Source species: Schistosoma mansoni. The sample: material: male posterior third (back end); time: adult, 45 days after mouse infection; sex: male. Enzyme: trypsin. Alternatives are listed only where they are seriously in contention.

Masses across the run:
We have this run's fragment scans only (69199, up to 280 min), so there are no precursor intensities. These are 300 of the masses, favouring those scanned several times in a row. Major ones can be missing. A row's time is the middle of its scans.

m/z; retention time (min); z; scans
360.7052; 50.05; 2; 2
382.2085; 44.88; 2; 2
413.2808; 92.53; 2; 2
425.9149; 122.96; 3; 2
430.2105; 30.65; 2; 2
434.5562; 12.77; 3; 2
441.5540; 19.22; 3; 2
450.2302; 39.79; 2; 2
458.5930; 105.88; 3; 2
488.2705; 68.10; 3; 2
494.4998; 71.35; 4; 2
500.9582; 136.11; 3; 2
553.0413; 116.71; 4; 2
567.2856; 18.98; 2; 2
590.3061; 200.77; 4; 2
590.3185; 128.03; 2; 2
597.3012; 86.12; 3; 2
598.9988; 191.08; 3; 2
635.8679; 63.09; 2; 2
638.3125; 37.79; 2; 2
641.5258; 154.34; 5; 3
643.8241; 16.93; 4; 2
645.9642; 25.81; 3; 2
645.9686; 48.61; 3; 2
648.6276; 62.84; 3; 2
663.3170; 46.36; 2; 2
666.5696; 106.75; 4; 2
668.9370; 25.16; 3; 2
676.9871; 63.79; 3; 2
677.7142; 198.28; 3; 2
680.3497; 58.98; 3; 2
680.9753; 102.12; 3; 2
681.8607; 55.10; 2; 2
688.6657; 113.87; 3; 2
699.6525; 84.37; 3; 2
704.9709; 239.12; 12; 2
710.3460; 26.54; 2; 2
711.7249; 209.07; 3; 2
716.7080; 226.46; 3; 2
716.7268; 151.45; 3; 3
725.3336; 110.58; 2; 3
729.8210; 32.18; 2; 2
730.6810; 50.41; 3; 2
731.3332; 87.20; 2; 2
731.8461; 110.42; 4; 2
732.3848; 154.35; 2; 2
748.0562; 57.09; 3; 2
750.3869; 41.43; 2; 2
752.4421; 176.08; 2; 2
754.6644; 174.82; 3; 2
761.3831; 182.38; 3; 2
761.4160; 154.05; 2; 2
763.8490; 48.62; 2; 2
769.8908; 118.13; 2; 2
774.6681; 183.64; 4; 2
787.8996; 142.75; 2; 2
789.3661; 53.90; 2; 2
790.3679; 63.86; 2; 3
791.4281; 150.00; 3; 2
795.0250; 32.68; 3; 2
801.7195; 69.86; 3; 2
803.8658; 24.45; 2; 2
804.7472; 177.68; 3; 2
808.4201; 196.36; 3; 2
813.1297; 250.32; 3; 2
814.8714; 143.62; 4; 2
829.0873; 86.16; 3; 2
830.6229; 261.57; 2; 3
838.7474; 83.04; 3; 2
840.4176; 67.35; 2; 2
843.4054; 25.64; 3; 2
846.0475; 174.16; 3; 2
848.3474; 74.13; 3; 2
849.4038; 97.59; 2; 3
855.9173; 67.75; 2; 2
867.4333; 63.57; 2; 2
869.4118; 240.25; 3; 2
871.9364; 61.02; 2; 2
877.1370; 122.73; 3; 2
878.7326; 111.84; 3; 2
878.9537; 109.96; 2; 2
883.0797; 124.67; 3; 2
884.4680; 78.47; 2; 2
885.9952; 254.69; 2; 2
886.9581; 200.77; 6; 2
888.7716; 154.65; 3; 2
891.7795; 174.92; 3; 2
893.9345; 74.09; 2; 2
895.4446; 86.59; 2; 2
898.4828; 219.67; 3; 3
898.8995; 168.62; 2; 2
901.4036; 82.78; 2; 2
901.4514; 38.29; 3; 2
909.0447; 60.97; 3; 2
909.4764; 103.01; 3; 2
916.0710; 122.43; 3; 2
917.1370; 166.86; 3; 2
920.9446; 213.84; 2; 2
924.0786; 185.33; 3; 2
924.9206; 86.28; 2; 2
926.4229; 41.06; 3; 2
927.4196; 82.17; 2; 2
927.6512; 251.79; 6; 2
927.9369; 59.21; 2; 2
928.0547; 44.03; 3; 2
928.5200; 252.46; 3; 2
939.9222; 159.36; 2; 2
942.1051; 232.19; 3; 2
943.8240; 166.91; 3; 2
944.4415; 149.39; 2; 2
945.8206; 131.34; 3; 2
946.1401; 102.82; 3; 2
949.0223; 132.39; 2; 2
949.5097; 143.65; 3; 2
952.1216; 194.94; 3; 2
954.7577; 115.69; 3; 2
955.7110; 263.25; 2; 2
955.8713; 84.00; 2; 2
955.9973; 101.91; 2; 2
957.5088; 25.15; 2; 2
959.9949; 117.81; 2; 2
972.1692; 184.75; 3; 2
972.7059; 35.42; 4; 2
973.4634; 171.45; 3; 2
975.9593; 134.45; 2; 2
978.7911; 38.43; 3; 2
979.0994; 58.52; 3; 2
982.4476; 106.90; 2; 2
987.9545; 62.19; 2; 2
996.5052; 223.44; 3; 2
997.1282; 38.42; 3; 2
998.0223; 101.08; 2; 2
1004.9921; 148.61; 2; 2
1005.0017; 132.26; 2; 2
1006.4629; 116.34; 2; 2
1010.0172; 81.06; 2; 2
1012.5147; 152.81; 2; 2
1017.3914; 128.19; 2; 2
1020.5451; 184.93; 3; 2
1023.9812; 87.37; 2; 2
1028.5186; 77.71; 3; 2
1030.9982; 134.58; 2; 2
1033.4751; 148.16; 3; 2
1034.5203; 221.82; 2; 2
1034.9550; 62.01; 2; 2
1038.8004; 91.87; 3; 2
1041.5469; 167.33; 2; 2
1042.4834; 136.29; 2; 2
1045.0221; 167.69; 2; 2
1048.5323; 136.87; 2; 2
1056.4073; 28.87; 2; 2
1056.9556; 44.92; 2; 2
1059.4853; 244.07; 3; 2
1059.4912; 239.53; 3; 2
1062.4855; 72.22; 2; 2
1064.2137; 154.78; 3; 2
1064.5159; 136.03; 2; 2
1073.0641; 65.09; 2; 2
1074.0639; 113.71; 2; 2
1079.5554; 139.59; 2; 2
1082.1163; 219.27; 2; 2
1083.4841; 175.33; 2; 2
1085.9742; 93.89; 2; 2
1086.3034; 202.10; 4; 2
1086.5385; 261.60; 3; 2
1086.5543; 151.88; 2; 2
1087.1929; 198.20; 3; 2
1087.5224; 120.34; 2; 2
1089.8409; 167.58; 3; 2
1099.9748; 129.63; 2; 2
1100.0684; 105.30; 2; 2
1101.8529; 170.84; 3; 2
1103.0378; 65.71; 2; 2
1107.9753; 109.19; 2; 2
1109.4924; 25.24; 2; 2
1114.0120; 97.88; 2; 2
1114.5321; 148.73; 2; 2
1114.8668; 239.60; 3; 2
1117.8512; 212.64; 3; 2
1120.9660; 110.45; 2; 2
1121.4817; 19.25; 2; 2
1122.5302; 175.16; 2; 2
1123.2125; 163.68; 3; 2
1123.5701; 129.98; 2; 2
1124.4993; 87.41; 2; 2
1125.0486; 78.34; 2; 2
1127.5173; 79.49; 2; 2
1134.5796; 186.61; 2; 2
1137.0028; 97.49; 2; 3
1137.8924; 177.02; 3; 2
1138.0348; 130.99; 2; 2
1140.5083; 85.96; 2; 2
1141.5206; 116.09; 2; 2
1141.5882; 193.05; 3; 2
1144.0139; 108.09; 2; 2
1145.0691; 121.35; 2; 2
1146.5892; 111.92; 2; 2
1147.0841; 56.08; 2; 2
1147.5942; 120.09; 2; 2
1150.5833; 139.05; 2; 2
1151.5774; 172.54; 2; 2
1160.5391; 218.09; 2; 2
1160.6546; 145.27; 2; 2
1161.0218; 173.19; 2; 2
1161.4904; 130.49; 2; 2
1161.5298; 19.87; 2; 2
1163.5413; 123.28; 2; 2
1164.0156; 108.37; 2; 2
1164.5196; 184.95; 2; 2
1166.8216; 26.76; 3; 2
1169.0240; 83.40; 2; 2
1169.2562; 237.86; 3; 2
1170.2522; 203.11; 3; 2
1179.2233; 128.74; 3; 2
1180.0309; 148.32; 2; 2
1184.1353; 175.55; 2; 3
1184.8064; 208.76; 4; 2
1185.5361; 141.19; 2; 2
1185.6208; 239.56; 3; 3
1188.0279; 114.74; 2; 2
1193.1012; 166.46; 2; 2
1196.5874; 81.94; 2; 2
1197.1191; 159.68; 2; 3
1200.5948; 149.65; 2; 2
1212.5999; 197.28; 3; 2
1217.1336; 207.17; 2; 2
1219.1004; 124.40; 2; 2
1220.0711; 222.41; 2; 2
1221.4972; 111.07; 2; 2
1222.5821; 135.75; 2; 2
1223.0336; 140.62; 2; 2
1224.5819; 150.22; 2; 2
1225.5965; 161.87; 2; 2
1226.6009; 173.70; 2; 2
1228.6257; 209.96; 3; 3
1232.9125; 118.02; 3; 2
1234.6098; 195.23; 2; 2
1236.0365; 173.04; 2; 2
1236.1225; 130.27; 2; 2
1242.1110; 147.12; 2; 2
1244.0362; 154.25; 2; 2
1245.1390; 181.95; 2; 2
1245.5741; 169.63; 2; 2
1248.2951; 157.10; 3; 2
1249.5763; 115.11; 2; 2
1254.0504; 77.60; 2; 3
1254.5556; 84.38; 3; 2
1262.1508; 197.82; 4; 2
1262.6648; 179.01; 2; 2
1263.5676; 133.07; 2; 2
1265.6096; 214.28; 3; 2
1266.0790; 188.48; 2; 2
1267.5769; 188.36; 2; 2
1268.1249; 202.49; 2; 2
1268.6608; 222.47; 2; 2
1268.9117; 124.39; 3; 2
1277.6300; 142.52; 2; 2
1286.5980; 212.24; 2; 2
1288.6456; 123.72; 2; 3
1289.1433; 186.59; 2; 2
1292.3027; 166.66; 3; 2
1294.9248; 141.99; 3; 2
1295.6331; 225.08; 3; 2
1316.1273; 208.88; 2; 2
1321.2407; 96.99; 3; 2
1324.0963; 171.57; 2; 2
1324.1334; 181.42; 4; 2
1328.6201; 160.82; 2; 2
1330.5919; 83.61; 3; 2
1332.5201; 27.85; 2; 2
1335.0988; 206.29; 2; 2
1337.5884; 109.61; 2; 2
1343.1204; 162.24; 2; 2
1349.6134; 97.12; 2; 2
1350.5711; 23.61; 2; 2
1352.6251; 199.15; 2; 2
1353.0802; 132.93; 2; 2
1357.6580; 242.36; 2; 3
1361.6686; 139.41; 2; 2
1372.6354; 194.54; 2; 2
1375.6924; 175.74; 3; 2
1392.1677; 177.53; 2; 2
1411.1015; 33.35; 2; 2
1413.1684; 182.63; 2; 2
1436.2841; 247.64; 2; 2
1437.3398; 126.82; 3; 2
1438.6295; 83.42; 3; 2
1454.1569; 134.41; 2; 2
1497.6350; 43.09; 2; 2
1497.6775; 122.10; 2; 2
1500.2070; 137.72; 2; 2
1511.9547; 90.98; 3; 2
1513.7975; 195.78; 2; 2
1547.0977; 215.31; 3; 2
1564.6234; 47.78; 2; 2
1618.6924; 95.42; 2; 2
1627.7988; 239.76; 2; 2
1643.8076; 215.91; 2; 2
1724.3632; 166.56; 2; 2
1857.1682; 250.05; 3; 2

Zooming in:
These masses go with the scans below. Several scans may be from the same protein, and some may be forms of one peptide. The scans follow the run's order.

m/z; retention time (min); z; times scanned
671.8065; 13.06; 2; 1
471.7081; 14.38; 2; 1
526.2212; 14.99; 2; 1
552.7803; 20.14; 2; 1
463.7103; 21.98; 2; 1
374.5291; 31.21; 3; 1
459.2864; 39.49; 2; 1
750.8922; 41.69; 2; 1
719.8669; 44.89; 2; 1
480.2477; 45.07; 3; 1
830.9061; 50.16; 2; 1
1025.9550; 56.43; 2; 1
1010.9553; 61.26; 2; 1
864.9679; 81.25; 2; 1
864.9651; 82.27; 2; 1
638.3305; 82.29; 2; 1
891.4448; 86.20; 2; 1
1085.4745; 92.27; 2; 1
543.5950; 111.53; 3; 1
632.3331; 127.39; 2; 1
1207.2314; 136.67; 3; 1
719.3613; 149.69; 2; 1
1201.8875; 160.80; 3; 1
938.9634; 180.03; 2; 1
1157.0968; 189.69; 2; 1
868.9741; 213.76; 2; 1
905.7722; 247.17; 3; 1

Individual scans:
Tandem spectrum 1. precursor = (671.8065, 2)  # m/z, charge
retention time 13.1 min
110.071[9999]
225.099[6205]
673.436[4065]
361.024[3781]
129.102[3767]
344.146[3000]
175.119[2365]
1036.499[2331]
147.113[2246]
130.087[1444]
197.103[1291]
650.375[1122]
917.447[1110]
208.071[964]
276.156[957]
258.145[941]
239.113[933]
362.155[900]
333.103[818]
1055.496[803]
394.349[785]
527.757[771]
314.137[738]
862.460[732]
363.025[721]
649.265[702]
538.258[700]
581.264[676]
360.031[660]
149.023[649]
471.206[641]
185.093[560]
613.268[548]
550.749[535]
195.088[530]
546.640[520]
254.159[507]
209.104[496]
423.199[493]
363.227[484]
Best hit: SHHTDAISAM(ox)EK
Posterior probability: 99%
Could also be: n/a
Annotation: Imm-H = 110.071, y1-H2O = 129.102, y1-NH3 = 130.087, y1 = 147.113, a2 = 197.103, b2 = 225.099, internal-HT = 239.113, y2-H2O = 258.145, y2 = 276.156, b3-H2O = 344.146, b3 = 362.155, y3 = 423.199, y10-H2O++ = 550.749, y5 = 581.264, b6 = 649.265

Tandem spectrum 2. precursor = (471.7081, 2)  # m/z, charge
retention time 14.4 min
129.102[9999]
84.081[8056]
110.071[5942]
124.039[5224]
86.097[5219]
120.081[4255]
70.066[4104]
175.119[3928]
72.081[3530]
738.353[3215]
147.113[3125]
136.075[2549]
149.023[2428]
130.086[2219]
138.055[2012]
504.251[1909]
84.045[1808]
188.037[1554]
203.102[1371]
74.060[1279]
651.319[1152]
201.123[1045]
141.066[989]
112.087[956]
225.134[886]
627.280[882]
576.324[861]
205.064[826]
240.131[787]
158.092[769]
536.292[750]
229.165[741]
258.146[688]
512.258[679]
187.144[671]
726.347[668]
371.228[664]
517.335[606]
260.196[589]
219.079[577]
Best hit: GM(ox)SFSNQR
Posterior probability: 99%
Could also be: n/a
Annotation: Imm-Q-NH3 = 84.045, Imm-R-NH3 = 112.087, Imm-F = 120.081, b2-CH4SO = 141.066, y1-NH3 = 158.092, y1 = 175.119, b2 = 205.064, y4 = 504.251, y5 = 651.319, y6 = 738.353

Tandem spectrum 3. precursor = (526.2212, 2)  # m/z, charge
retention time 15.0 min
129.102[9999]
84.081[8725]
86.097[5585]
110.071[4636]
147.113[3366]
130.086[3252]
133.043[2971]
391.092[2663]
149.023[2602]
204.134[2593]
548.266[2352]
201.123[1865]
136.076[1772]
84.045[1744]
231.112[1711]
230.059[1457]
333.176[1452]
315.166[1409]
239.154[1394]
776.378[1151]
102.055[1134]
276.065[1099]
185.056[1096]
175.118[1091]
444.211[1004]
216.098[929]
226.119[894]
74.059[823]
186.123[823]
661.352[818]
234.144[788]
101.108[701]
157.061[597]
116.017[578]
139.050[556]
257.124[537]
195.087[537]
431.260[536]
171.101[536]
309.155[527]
Best hit: C(cam)DDLSQEGK
Posterior probability: 99%
Could also be: n/a
Annotation: Imm-E-H2O = 84.045, Imm-K-NH3 = 84.081, Imm-L/I = 86.097, Imm-K = 101.108, Imm-E = 102.055, y1-H2O = 129.102, y1-NH3 = 130.086, a1 = 133.043, y1 = 147.113, y2-H2O = 186.123, y2 = 204.134, b2 = 276.065, y3-H2O = 315.166, y3 = 333.176, b3 = 391.092, y4-NH3 = 444.211, y5 = 548.266, y6 = 661.352, y7 = 776.378

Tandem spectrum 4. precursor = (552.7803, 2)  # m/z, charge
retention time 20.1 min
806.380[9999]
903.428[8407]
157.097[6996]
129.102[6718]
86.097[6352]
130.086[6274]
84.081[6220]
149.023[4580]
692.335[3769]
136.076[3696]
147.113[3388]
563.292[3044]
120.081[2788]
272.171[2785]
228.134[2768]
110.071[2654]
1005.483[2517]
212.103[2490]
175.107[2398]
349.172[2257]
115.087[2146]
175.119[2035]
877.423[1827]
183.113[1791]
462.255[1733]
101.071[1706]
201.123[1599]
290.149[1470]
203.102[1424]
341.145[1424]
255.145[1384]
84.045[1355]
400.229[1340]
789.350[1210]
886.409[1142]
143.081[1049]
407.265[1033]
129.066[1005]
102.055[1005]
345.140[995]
Best hit: VGAASEQLSDK
Posterior probability: 99%
Could also be: n/a
Annotation: Imm-E-H2O = 84.045, Imm-K-NH3 = 84.081, Imm-L/I = 86.097, Imm-Q = 101.071, Imm-E = 102.055, internal-AA-CO = 115.087, internal-GA = 129.066, a2 = 129.102, y1-NH3 = 130.086, internal-AA = 143.081, y1 = 147.113, b2 = 157.097, internal-LS-H2O = 183.113, internal-LS = 201.123, b3 = 228.134, internal-SEQ = 345.140, y3 = 349.172, y4 = 462.255, y7 = 806.380, y8 = 877.423, y10 = 1005.483
Another precursor seems to contribute: TTPNEYQPR, 2+, precursor 553.27. Ions: y1 = 175.119, b2 = 203.102, y2 = 272.171, y3 = 400.229, y4 = 563.292, y5 = 692.335, y7 = 903.428

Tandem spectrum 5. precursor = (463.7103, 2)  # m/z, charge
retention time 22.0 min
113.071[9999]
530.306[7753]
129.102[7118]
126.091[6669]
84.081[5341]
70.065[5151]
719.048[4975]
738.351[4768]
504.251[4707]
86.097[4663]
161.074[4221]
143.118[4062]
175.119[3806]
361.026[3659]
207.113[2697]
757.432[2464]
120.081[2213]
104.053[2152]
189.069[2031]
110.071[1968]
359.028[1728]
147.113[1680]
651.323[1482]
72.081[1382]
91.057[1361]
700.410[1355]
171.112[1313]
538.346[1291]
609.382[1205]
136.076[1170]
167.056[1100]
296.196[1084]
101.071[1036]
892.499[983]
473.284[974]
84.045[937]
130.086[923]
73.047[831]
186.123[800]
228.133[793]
Compared with scan 2, the neutral mass is about 16.00 Da lighter. The peaks in common include that scan's y1, y4, y5 and y6. Moved by the same mass: that scan's b2 to 189.069.
Best hit: GMSFSNQR
Posterior probability: 99%
Could also be: n/a
Annotation: Imm-Q-NH3 = 84.045, Imm-Q = 101.071, Imm-M = 104.053, Imm-F = 120.081, a2 = 161.074, y1 = 175.119, b2 = 189.069, y4 = 504.251, y5 = 651.323, y6 = 738.351

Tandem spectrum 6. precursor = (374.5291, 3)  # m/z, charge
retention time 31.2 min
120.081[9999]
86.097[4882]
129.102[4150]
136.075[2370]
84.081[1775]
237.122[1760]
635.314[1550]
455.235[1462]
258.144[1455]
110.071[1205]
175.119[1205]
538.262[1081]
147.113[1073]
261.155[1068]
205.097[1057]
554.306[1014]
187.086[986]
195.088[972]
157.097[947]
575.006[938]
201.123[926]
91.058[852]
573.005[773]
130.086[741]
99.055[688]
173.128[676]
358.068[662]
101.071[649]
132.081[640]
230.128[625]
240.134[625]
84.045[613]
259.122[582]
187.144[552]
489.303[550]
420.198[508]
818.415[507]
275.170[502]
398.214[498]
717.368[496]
Best hit: FGVTYVGHNK
Posterior probability: 99%
Could also be: n/a
Annotation: Imm-K-NH3 = 84.081, Imm-H = 110.071, Imm-F = 120.081, y1-H2O = 129.102, y1-NH3 = 130.086, Imm-Y = 136.075, y1 = 147.113, internal-GV = 157.097, internal-VT-CO = 173.128, b2-H2O = 187.086, internal-GH = 195.088, internal-VT = 201.123, b2 = 205.097, internal-GVT-H2O = 240.134, internal-GVT = 258.144, y2 = 261.155, y3 = 398.214, y4 = 455.235, y5 = 554.306, y6 = 717.368, y7 = 818.415

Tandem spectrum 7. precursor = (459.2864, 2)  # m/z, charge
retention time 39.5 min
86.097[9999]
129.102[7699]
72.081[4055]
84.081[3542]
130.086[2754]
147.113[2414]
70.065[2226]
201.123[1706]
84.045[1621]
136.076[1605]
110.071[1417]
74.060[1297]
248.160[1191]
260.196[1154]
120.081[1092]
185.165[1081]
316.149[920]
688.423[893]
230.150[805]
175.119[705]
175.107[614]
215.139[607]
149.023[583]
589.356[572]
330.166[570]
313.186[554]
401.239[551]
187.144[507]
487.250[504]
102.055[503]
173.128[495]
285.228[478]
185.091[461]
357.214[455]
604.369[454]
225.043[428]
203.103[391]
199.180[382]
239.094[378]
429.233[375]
Best hit: TKVTDILK
Posterior probability: 99%
Could also be: n/a
Annotation: Imm-V = 72.081, a1 = 74.060, Imm-K-NH3 = 84.081, Imm-L/I = 86.097, y1-H2O = 129.102, y1-NH3 = 130.086, y1 = 147.113, internal-VT-CO = 173.128, internal-VT = 201.123, b2 = 230.150, y2 = 260.196, internal-VTD = 316.149, internal-TDI = 330.166, internal-VTDI = 429.233, y5 = 589.356, y6 = 688.423

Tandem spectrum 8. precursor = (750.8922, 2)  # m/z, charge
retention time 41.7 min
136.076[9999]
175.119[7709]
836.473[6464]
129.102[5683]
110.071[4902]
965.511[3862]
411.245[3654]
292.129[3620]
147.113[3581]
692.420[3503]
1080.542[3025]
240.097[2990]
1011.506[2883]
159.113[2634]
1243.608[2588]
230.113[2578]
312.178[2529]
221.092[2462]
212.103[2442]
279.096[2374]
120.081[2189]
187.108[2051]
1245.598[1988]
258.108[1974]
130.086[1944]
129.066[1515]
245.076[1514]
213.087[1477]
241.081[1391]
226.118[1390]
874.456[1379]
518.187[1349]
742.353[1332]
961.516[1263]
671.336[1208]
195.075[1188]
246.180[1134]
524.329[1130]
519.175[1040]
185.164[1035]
Best hit: YGAVVHNDQTGLVK
Posterior probability: 90%
Could also be: n/a
Annotation: Imm-H = 110.071, y1-H2O = 129.102, y1-NH3 = 130.086, Imm-Y = 136.076, y1 = 147.113, b2 = 221.092, y2 = 246.180, b3 = 292.129, y8 = 874.456
Another precursor seems to contribute: QEYDESGPAIVHR, 2+, precursor 750.86. Ions: y1 = 175.119, b2 = 258.108, y2 = 312.178, y3 = 411.245, y4 = 524.329, y6 = 692.420, y8 = 836.473, y9 = 965.511, y10 = 1080.542, y11 = 1243.608

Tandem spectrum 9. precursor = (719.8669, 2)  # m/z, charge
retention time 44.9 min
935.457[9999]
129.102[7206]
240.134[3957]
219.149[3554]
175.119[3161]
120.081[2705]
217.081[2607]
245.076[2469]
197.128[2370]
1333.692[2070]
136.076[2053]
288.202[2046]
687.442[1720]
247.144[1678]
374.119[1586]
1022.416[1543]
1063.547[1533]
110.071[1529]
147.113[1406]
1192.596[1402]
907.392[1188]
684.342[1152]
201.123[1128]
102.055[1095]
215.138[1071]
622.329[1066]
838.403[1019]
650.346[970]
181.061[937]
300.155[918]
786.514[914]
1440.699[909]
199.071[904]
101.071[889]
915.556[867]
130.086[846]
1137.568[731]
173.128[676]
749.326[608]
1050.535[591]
Best hit: FVEKPSEYVANR
Posterior probability: 99%
Could also be: n/a
Annotation: Imm-E = 102.055, Imm-F = 120.081, Imm-Y = 136.076, y1 = 175.119, a2 = 219.149, b2 = 247.144, y5 = 622.329, y7 = 838.403, y8 = 935.457, y9 = 1063.547, y10 = 1192.596

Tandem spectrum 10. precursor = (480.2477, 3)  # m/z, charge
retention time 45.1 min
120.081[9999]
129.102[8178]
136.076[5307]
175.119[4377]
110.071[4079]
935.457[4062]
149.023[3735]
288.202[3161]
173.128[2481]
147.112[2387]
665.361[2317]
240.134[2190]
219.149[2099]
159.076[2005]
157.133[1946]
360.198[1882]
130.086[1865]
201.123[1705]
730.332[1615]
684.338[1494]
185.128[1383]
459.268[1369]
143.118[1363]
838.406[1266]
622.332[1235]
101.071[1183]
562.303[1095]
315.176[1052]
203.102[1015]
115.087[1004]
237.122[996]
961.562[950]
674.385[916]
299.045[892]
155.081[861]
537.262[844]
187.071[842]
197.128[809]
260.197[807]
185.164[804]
Same neutral mass as scan 9, at another charge and at about the same time. Shared peaks include that scan's y1, y5, y7 and y8.
Best hit: FVEKPSEYVANR
Posterior probability: 99%
Could also be: n/a
Annotation: Imm-F = 120.081, Imm-Y = 136.076, y1 = 175.119, a2 = 219.149, y3 = 360.198, y4 = 459.268, y5 = 622.332, y7 = 838.406, y8 = 935.457

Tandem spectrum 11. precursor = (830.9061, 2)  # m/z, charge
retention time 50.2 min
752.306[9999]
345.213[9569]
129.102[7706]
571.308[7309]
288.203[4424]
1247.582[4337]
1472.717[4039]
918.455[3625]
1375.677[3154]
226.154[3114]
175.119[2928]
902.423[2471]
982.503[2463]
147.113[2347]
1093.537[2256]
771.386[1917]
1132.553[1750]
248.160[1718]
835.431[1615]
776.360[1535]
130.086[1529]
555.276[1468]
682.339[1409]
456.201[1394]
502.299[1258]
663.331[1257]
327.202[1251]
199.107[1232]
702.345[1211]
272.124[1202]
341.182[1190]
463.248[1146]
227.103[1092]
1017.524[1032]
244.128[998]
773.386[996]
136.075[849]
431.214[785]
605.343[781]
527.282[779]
Best hit: STPKDDVFAEPEPTK
Posterior probability: 99%
Could also be: n/a
Annotation: y1-H2O = 129.102, y1-NH3 = 130.086, y1 = 147.113, internal-TP = 199.107, internal-PK = 226.154, internal-EP = 227.103, internal-KD = 244.128, y2 = 248.160, y3-H2O = 327.202, internal-PKD = 341.182, y3 = 345.213, internal-PKDDV = 555.276, y5 = 571.308, y6-H2O = 682.339, internal-PKDDVF = 702.345, y7 = 771.386, y8 = 918.455, y9 = 1017.524, y10 = 1132.553, y11 = 1247.582, y12 = 1375.677, y13 = 1472.717

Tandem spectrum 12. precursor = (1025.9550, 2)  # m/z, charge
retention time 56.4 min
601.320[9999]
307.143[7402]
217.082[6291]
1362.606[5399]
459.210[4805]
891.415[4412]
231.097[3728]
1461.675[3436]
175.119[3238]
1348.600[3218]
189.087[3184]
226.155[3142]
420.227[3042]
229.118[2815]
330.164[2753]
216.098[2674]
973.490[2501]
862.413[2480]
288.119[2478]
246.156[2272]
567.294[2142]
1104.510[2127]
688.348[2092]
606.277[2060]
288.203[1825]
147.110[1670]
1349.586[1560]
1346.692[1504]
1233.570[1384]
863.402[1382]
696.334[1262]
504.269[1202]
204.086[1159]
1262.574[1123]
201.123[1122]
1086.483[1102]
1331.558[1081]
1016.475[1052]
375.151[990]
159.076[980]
Best hit: SEASSQIDENQSSSPKN(deam)EL
Posterior probability: 95%
Could also be: n/a
Annotation: a2 = 189.087, b2 = 217.082, b3 = 288.119, b4 = 375.151, y4 = 504.269, y5 = 601.320, y6 = 688.348, y8 = 862.413, y10 = 1104.510, y11 = 1233.570, y12-NH3 = 1331.558, y12 = 1348.600, y13 = 1461.675

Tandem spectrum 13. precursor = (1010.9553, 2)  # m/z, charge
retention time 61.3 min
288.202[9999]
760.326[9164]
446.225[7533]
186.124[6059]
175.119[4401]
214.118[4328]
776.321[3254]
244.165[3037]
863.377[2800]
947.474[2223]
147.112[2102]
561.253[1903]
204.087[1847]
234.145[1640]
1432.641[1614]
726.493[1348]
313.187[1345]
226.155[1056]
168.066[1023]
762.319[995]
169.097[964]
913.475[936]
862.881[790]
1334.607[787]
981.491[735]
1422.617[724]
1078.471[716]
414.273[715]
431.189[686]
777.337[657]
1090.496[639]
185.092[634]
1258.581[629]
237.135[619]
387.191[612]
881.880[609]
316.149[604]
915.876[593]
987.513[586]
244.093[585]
Best hit: NVVDATSDENLSSQDPDSK
Posterior probability: 90%
Could also be: n/a
Annotation: y1 = 147.112, a2 = 186.124, b2 = 214.118, y2 = 234.145, b3 = 313.187, y4 = 446.225, y5 = 561.253, y8 = 863.377, y10 = 1090.496

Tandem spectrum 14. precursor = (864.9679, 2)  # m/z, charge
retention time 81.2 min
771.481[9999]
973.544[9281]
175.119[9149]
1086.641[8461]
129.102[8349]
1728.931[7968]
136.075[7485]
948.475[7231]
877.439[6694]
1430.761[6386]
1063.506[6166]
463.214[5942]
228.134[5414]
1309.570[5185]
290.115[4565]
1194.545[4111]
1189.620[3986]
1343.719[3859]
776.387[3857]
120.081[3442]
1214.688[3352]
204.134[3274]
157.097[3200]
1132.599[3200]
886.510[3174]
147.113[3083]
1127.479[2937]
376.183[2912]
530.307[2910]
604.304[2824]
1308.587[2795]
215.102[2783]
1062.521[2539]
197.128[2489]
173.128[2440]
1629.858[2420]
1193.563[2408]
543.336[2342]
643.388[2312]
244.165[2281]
Compared with scan 4, this peptide measures about 624.38 Da heavier. Shared peaks include that scan's b2 and b3. Shifted by that mass: scan 4's y1 to 771.481 (y6 here), y3 to 973.544 (y8 here), y7 to 1430.761 (y12 here), y10 to 1629.858 (y15 here).
Best hit: VGAASEQLSDKLNQLR
Posterior probability: 99%
Could also be: n/a
Annotation: a2 = 129.102, b2 = 157.097, y1 = 175.119, b3 = 228.134, y4 = 530.307, y5 = 643.388, y6 = 771.481, y7 = 886.510, y8 = 973.544, y10 = 1214.688, y11 = 1343.719, y12 = 1430.761, y15 = 1629.858, precursor = 1728.931

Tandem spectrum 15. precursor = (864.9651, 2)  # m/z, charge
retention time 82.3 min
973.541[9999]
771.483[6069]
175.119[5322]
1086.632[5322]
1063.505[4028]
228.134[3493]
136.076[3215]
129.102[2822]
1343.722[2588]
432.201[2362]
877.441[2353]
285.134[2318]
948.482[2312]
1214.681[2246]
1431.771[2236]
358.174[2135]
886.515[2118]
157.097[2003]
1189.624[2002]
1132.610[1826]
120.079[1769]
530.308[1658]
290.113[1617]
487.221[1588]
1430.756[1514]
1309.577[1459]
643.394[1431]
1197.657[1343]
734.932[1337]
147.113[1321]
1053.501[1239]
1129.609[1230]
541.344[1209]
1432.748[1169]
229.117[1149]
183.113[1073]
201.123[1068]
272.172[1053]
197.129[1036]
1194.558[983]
The same precursor as scan 14. The peaks in common include scan 14's y4, y5, y6, y7, y8, y10, y11 and y12.
Best hit: VGAASEQLSDKLNQLR
Posterior probability: 99%
Could also be: n/a
Annotation: a2 = 129.102, b2 = 157.097, y1 = 175.119, internal-LS-H2O = 183.113, internal-LS = 201.123, b3 = 228.134, y4 = 530.308, y5 = 643.394, y6 = 771.483, y7 = 886.515, y8 = 973.541, y9 = 1086.632, y10-NH3 = 1197.657, y10 = 1214.681, y11 = 1343.722, y12 = 1430.756, y12 isotope = 1431.771

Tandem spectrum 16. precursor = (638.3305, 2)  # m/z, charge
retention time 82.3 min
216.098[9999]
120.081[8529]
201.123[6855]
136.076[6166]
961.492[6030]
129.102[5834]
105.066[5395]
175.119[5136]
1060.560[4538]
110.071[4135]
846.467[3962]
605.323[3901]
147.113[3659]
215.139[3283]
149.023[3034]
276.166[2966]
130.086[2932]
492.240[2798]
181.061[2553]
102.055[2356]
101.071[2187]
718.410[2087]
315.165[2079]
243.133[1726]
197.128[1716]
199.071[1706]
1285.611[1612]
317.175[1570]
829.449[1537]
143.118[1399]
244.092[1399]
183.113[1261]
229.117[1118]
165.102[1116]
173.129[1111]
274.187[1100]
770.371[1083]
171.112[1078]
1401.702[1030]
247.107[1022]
Best hit: SQVDQLLSETR
Posterior probability: 99%
Could also be: n/a
Annotation: Imm-Q = 101.071, Imm-E = 102.055, y1 = 175.119, b2-NH3 = 199.071, b2 = 216.098, y2 = 276.166, b3 = 315.165, y4 = 492.240, y5 = 605.323, y6 = 718.410, y7 = 846.467, y8 = 961.492, y9 = 1060.560

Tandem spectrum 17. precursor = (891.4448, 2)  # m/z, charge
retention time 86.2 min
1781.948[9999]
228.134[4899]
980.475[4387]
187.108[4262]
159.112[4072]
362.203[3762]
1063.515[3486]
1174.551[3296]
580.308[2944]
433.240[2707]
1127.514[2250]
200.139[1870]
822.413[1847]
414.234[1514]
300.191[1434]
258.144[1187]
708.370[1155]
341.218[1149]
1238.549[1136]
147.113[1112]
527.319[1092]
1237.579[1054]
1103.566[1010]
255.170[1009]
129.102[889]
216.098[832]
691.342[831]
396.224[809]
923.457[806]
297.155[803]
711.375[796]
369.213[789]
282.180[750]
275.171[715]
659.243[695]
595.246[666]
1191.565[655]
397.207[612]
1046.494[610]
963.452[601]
Best hit: SVINLQM(ox)GTNQFASQK
Posterior probability: 99%
Could also be: n/a
Annotation: y1-H2O = 129.102, y1 = 147.113, a2 = 159.112, b2 = 187.108, internal-IN-CO = 200.139, internal-TN = 216.098, internal-IN = 228.134, y2-NH3 = 258.144, y2 = 275.171, b3-H2O = 282.180, b3 = 300.191, internal-INL = 341.218, y3 = 362.203, b4-H2O = 396.224, b4-NH3 = 397.207, b4 = 414.234, y4 = 433.240, b5 = 527.319, y5 = 580.308, y6-NH3 = 691.342, y6 = 708.370, y7 = 822.413, y8 = 923.457, y9-NH3 = 963.452, y9 = 980.475, y10-CH4SO = 1063.515, y10 = 1127.514, y11-NH3 = 1238.549

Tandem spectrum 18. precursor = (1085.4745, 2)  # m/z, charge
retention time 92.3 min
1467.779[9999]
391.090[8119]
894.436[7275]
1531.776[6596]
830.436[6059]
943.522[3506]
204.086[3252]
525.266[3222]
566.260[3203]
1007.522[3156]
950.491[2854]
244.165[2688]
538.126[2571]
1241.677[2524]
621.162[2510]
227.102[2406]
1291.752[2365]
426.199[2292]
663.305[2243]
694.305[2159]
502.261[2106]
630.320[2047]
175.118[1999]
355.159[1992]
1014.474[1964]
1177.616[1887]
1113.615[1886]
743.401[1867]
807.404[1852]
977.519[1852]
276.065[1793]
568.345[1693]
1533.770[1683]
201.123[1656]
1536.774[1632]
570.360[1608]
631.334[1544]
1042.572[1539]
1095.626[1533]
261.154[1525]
Best hit: C(cam)DDM(ox)TPEGAAVISLQM(ox)GTNK
Posterior probability: 99%
Could also be: n/a
Annotation: y2 = 261.154, b2 = 276.065, internal-PEGA = 355.159, b3 = 391.090, internal-PEGAA = 426.199, y5-CH4SO = 502.261, internal-PEGAAV = 525.266, b4 = 538.126, y5 = 566.260, b5-H2O = 621.162, y6-CH4SO = 630.320, y7-CH4SO = 743.401, y7 = 807.404, y8-CH4SO = 830.436, y8 = 894.436, y9-CH4SO = 943.522, y9 = 1007.522, y11 = 1177.616, y13-CH4SO = 1241.677, y15-CH4SO = 1467.779, y15 = 1531.776

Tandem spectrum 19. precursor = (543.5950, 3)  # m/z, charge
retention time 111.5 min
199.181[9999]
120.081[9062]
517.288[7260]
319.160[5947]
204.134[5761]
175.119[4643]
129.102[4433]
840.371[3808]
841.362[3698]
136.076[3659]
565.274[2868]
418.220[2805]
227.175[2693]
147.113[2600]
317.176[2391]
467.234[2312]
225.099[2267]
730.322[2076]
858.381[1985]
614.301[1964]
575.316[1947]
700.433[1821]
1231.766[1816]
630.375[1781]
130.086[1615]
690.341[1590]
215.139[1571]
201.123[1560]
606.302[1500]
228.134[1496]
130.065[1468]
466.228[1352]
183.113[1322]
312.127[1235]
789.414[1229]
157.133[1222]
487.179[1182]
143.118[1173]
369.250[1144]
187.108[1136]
Best hit: SHSWLNNC(cam)IVGWR
Posterior probability: 99%
Could also be: n/a
Annotation: y1 = 175.119, b2 = 225.099, b3 = 312.127, y3 = 418.220, y4 = 517.288, y5 = 630.375

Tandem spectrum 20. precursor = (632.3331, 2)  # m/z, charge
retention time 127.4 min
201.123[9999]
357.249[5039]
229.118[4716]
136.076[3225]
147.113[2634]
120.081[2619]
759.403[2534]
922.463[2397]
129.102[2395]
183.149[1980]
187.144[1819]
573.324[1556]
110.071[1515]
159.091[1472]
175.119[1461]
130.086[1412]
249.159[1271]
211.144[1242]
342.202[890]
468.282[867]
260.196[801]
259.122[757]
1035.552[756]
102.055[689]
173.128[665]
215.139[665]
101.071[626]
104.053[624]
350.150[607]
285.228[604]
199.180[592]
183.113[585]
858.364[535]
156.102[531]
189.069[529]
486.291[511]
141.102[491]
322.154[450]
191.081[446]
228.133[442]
Best hit: DIIYWSEPIK
Posterior probability: 99%
Could also be: n/a
Annotation: Imm-E = 102.055, y1-H2O = 129.102, y1-NH3 = 130.086, Imm-Y = 136.076, y1 = 147.113, Imm-W = 159.091, internal-PI-CO = 183.149, a2 = 201.123, internal-PI = 211.144, b2 = 229.118, y2 = 260.196, internal-YW-CO = 322.154, b3 = 342.202, internal-YW = 350.150, y3 = 357.249, y4-H2O = 468.282, y4 = 486.291, y5 = 573.324, y6 = 759.403, y7 = 922.463, y8 = 1035.552

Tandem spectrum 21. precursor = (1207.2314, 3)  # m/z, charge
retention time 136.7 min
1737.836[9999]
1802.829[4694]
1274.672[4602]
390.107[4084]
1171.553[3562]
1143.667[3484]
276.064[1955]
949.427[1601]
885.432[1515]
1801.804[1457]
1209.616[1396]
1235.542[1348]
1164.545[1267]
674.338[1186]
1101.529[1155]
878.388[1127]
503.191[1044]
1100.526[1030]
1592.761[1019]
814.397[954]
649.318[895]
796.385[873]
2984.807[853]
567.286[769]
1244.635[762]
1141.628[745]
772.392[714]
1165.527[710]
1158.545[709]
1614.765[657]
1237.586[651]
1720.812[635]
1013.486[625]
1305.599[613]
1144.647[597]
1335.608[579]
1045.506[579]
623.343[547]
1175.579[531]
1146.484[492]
Best hit: C(cam)DNLSADGASVIGLQM(ox)GLPQNQVASQAGM(ox)SFGAHR
Posterior probability: 60%
Could also be: n/a
Annotation: b2 = 276.064, b3 = 390.107, b4 = 503.191, internal-PQNQV = 567.286, y6 = 674.338, y8-CH4SO = 814.397, y8 = 878.388, y9-CH4SO = 885.432, y9 = 949.427, y10-CH4SO = 1013.486, y11-CH4SO = 1100.526, y11-CH4SO isotope = 1101.529, y22-H2O++ = 1171.553, y12 = 1235.542, y17-CH4SO = 1737.836, y17 = 1801.804

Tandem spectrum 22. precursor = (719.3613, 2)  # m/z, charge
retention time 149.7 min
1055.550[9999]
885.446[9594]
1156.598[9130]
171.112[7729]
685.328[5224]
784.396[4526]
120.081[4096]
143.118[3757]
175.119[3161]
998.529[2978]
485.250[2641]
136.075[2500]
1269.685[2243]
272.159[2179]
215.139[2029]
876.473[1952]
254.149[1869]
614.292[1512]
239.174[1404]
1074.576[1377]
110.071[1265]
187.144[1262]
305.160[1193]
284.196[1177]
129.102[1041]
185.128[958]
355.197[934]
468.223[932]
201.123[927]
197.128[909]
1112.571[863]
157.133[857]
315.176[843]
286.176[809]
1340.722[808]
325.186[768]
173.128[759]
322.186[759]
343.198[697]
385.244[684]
Best hit: DTFPTPMVAFGVR
Posterior probability: 90%
Could also be: n/a
Annotation: Imm-F = 120.081, y1 = 175.119, y8 = 876.473, y10 = 1074.576

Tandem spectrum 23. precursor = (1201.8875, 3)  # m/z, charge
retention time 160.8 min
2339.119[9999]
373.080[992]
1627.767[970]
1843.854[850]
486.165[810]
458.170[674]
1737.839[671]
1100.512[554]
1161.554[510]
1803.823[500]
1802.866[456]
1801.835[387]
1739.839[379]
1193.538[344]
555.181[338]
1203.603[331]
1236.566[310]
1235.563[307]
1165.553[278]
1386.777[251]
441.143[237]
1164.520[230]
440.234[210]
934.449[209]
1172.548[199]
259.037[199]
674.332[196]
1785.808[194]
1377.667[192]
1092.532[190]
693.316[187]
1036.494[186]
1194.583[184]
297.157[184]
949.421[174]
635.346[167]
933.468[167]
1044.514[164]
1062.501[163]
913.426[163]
Best hit: C(cam)DNLSADGASVIGLQMGLPQNQVASQAGM(ox)SFGAHR
Posterior probability: 60%
Could also be: n/a
Annotation: b3-NH3 = 373.080, y4 = 440.234, b4-NH3 = 486.165, y6 = 674.332, y9 = 949.421, y11-CH4SO = 1100.512, y11 = 1164.520, y22++ = 1172.548, y12 = 1235.563, y12 isotope = 1236.566, y27-NH3++ = 1377.667, y17-CH4SO = 1737.839, b18-NH3 = 1785.808, y17 = 1801.835, b18 = 1802.866

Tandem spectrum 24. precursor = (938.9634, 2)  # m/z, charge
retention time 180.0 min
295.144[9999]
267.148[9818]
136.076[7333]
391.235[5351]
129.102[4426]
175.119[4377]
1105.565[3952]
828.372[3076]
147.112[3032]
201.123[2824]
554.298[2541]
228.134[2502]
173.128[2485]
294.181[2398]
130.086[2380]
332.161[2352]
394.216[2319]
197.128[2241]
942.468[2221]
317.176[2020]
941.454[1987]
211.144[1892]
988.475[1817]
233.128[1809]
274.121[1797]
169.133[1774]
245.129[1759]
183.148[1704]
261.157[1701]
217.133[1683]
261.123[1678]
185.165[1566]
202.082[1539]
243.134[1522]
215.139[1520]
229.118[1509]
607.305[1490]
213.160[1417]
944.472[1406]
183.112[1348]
Best hit: FFVLNSDIIC(cam)NYPFK
Posterior probability: 99%
Could also be: n/a
Annotation: y1-H2O = 129.102, y1-NH3 = 130.086, Imm-Y = 136.076, y1 = 147.112, internal-VL-CO = 185.165, internal-DI-CO = 201.123, internal-NS = 202.082, internal-VL = 213.160, internal-PF-CO = 217.133, internal-LN = 228.134, internal-DI = 229.118, internal-YP-CO = 233.128, internal-PF = 245.129, internal-YP = 261.123, a2 = 267.148, internal-IC(cam) = 274.121, y2 = 294.181, b2 = 295.144, y3 = 391.235, b3 = 394.216, y4 = 554.298, y6 = 828.372, y7 = 941.454

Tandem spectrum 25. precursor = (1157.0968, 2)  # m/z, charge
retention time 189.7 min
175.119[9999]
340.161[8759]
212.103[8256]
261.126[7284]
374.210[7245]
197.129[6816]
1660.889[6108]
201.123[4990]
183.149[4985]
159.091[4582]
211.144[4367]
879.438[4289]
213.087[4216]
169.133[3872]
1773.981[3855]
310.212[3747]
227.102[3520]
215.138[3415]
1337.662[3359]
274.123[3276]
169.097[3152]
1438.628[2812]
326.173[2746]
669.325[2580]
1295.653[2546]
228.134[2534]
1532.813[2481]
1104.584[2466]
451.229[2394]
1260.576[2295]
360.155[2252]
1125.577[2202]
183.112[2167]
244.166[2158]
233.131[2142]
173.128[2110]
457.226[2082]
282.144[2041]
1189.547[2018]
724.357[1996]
Best hit: no confident match

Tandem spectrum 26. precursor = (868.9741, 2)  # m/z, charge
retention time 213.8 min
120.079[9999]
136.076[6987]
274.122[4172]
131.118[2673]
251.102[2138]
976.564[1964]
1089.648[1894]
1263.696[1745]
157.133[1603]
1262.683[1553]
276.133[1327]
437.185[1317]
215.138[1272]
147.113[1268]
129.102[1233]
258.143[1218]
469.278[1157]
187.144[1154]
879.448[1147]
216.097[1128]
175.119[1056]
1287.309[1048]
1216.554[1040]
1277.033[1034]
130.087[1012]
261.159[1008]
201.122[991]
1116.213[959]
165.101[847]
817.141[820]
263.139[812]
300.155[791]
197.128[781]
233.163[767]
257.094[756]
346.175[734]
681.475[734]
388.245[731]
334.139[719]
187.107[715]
Best hit: DAFQSVLSTIQTVLSK
Posterior probability: 90%
Could also be: n/a
Annotation: Imm-F = 120.079, y1-H2O = 129.102, y1-NH3 = 130.087, y1 = 147.113, b3 = 334.139, y9 = 976.564, y10 = 1089.648

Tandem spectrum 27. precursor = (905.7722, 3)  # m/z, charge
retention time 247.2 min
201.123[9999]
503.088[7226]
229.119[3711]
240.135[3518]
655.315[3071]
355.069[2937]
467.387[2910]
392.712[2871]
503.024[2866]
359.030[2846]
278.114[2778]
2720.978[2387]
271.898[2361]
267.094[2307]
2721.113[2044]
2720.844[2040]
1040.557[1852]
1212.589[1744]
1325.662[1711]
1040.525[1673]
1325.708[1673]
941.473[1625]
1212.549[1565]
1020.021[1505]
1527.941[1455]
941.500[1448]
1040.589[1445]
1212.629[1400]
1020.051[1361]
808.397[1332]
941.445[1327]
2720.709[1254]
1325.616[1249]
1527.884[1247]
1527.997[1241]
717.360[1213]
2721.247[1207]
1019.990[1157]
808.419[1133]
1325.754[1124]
Best hit: unidentified

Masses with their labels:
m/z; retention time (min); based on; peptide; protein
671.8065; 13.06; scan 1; SHHTDAISAM(ox)EK; 1-acylglycerol-3-phosphate O-acyltransferase (A0A3Q0KB97)
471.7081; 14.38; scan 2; GM(ox)SFSNQR; Calponin (A0A3Q0KL35)
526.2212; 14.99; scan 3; C(cam)DDLSQEGK; Calponin (A0A3Q0KL35)
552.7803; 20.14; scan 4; VGAASEQLSDK; Reticulon-like protein (G4VNM5)
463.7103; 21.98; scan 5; GMSFSNQR; Calponin (A0A3Q0KL35)
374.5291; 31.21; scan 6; FGVTYVGHNK; Putative mitochondrial import receptor subunit tom40 (G4VRE1)
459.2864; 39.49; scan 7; TKVTDILK; Reticulon-like protein (G4VNM5)
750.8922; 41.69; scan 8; YGAVVHNDQTGLVK; mannose-1-phosphate guanylyltransferase (A0A3Q0KBC3)
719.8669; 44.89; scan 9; FVEKPSEYVANR; mannose-1-phosphate guanylyltransferase (A0A3Q0KBC3)
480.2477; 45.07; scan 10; FVEKPSEYVANR; mannose-1-phosphate guanylyltransferase (A0A3Q0KBC3)
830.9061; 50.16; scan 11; STPKDDVFAEPEPTK; Putative mitochondrial import receptor subunit tom40 (G4VRE1)
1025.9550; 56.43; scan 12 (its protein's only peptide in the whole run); SEASSQIDENQSSSPKN(deam)EL; Endoplasmin (Q9NHY5) (rests on one peptide)
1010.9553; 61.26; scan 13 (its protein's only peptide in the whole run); NVVDATSDENLSSQDPDSK; Translocation protein SEC62 (G4VMU1) (rests on one peptide)
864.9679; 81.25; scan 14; VGAASEQLSDKLNQLR; Reticulon-like protein (G4VNM5)
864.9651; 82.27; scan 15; VGAASEQLSDKLNQLR; Reticulon-like protein (G4VNM5)
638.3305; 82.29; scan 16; SQVDQLLSETR; 1-acylglycerol-3-phosphate O-acyltransferase (A0A3Q0KB97)
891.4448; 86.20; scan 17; SVINLQM(ox)GTNQFASQK; Calponin (A0A3Q0KL35)
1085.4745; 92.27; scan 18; C(cam)DDM(ox)TPEGAAVISLQM(ox)GTNK; Calponin (A0A3Q0KL35)
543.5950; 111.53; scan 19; SHSWLNNC(cam)IVGWR; mannose-1-phosphate guanylyltransferase (A0A3Q0KBC3)
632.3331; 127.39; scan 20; DIIYWSEPIK; Reticulon-like protein (G4VNM5)
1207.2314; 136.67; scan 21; C(cam)DNLSADGASVIGLQM(ox)GLPQNQVASQAGM(ox)SFGAHR (uncertain); Calponin (A0A3Q0KL35), if the peptide is right
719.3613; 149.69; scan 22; DTFPTPMVAFGVR; Putative phosphoglucomutase (A0A3Q0KIP8)
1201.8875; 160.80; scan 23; C(cam)DNLSADGASVIGLQMGLPQNQVASQAGM(ox)SFGAHR (uncertain); Calponin (A0A3Q0KL35), if the peptide is right
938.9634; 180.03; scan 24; FFVLNSDIIC(cam)NYPFK; mannose-1-phosphate guanylyltransferase (A0A3Q0KBC3)
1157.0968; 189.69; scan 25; unassigned; -
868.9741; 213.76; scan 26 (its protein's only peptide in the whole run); DAFQSVLSTIQTVLSK; Pyridoxal kinase (G4LYD4) (rests on one peptide)
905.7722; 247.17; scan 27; unassigned; -

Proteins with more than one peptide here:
- Scans 1 and 16: 2 peptides of 1-acylglycerol-3-phosphate O-acyltransferase (A0A3Q0KB97). These scans cover residues 142-153 and 239-249 of its 265 residues.
- Scans 2, 3, 5, 17 and 18: 4 peptides of Calponin (A0A3Q0KL35). These scans cover residues 204-223, 229-236 and 243-267 of its 361 residues. Scans 21 and 23 may belong here too.
- Scans 4, 7, 14, 15 and 20: 4 peptides of Reticulon-like protein (G4VNM5). These scans cover residues 6-15, 94-109 and 173-180 of its 195 residues.
- Scans 6 and 11: 2 peptides of Putative mitochondrial import receptor subunit tom40 (G4VRE1). These scans cover residues 8-22 and 83-92 of its 318 residues.
- Scans 8, 9, 10, 19 and 24: 4 peptides of mannose-1-phosphate guanylyltransferase (A0A3Q0KBC3). These scans cover residues 106-120, 146-159, 161-172 and 301-313 of its 362 residues.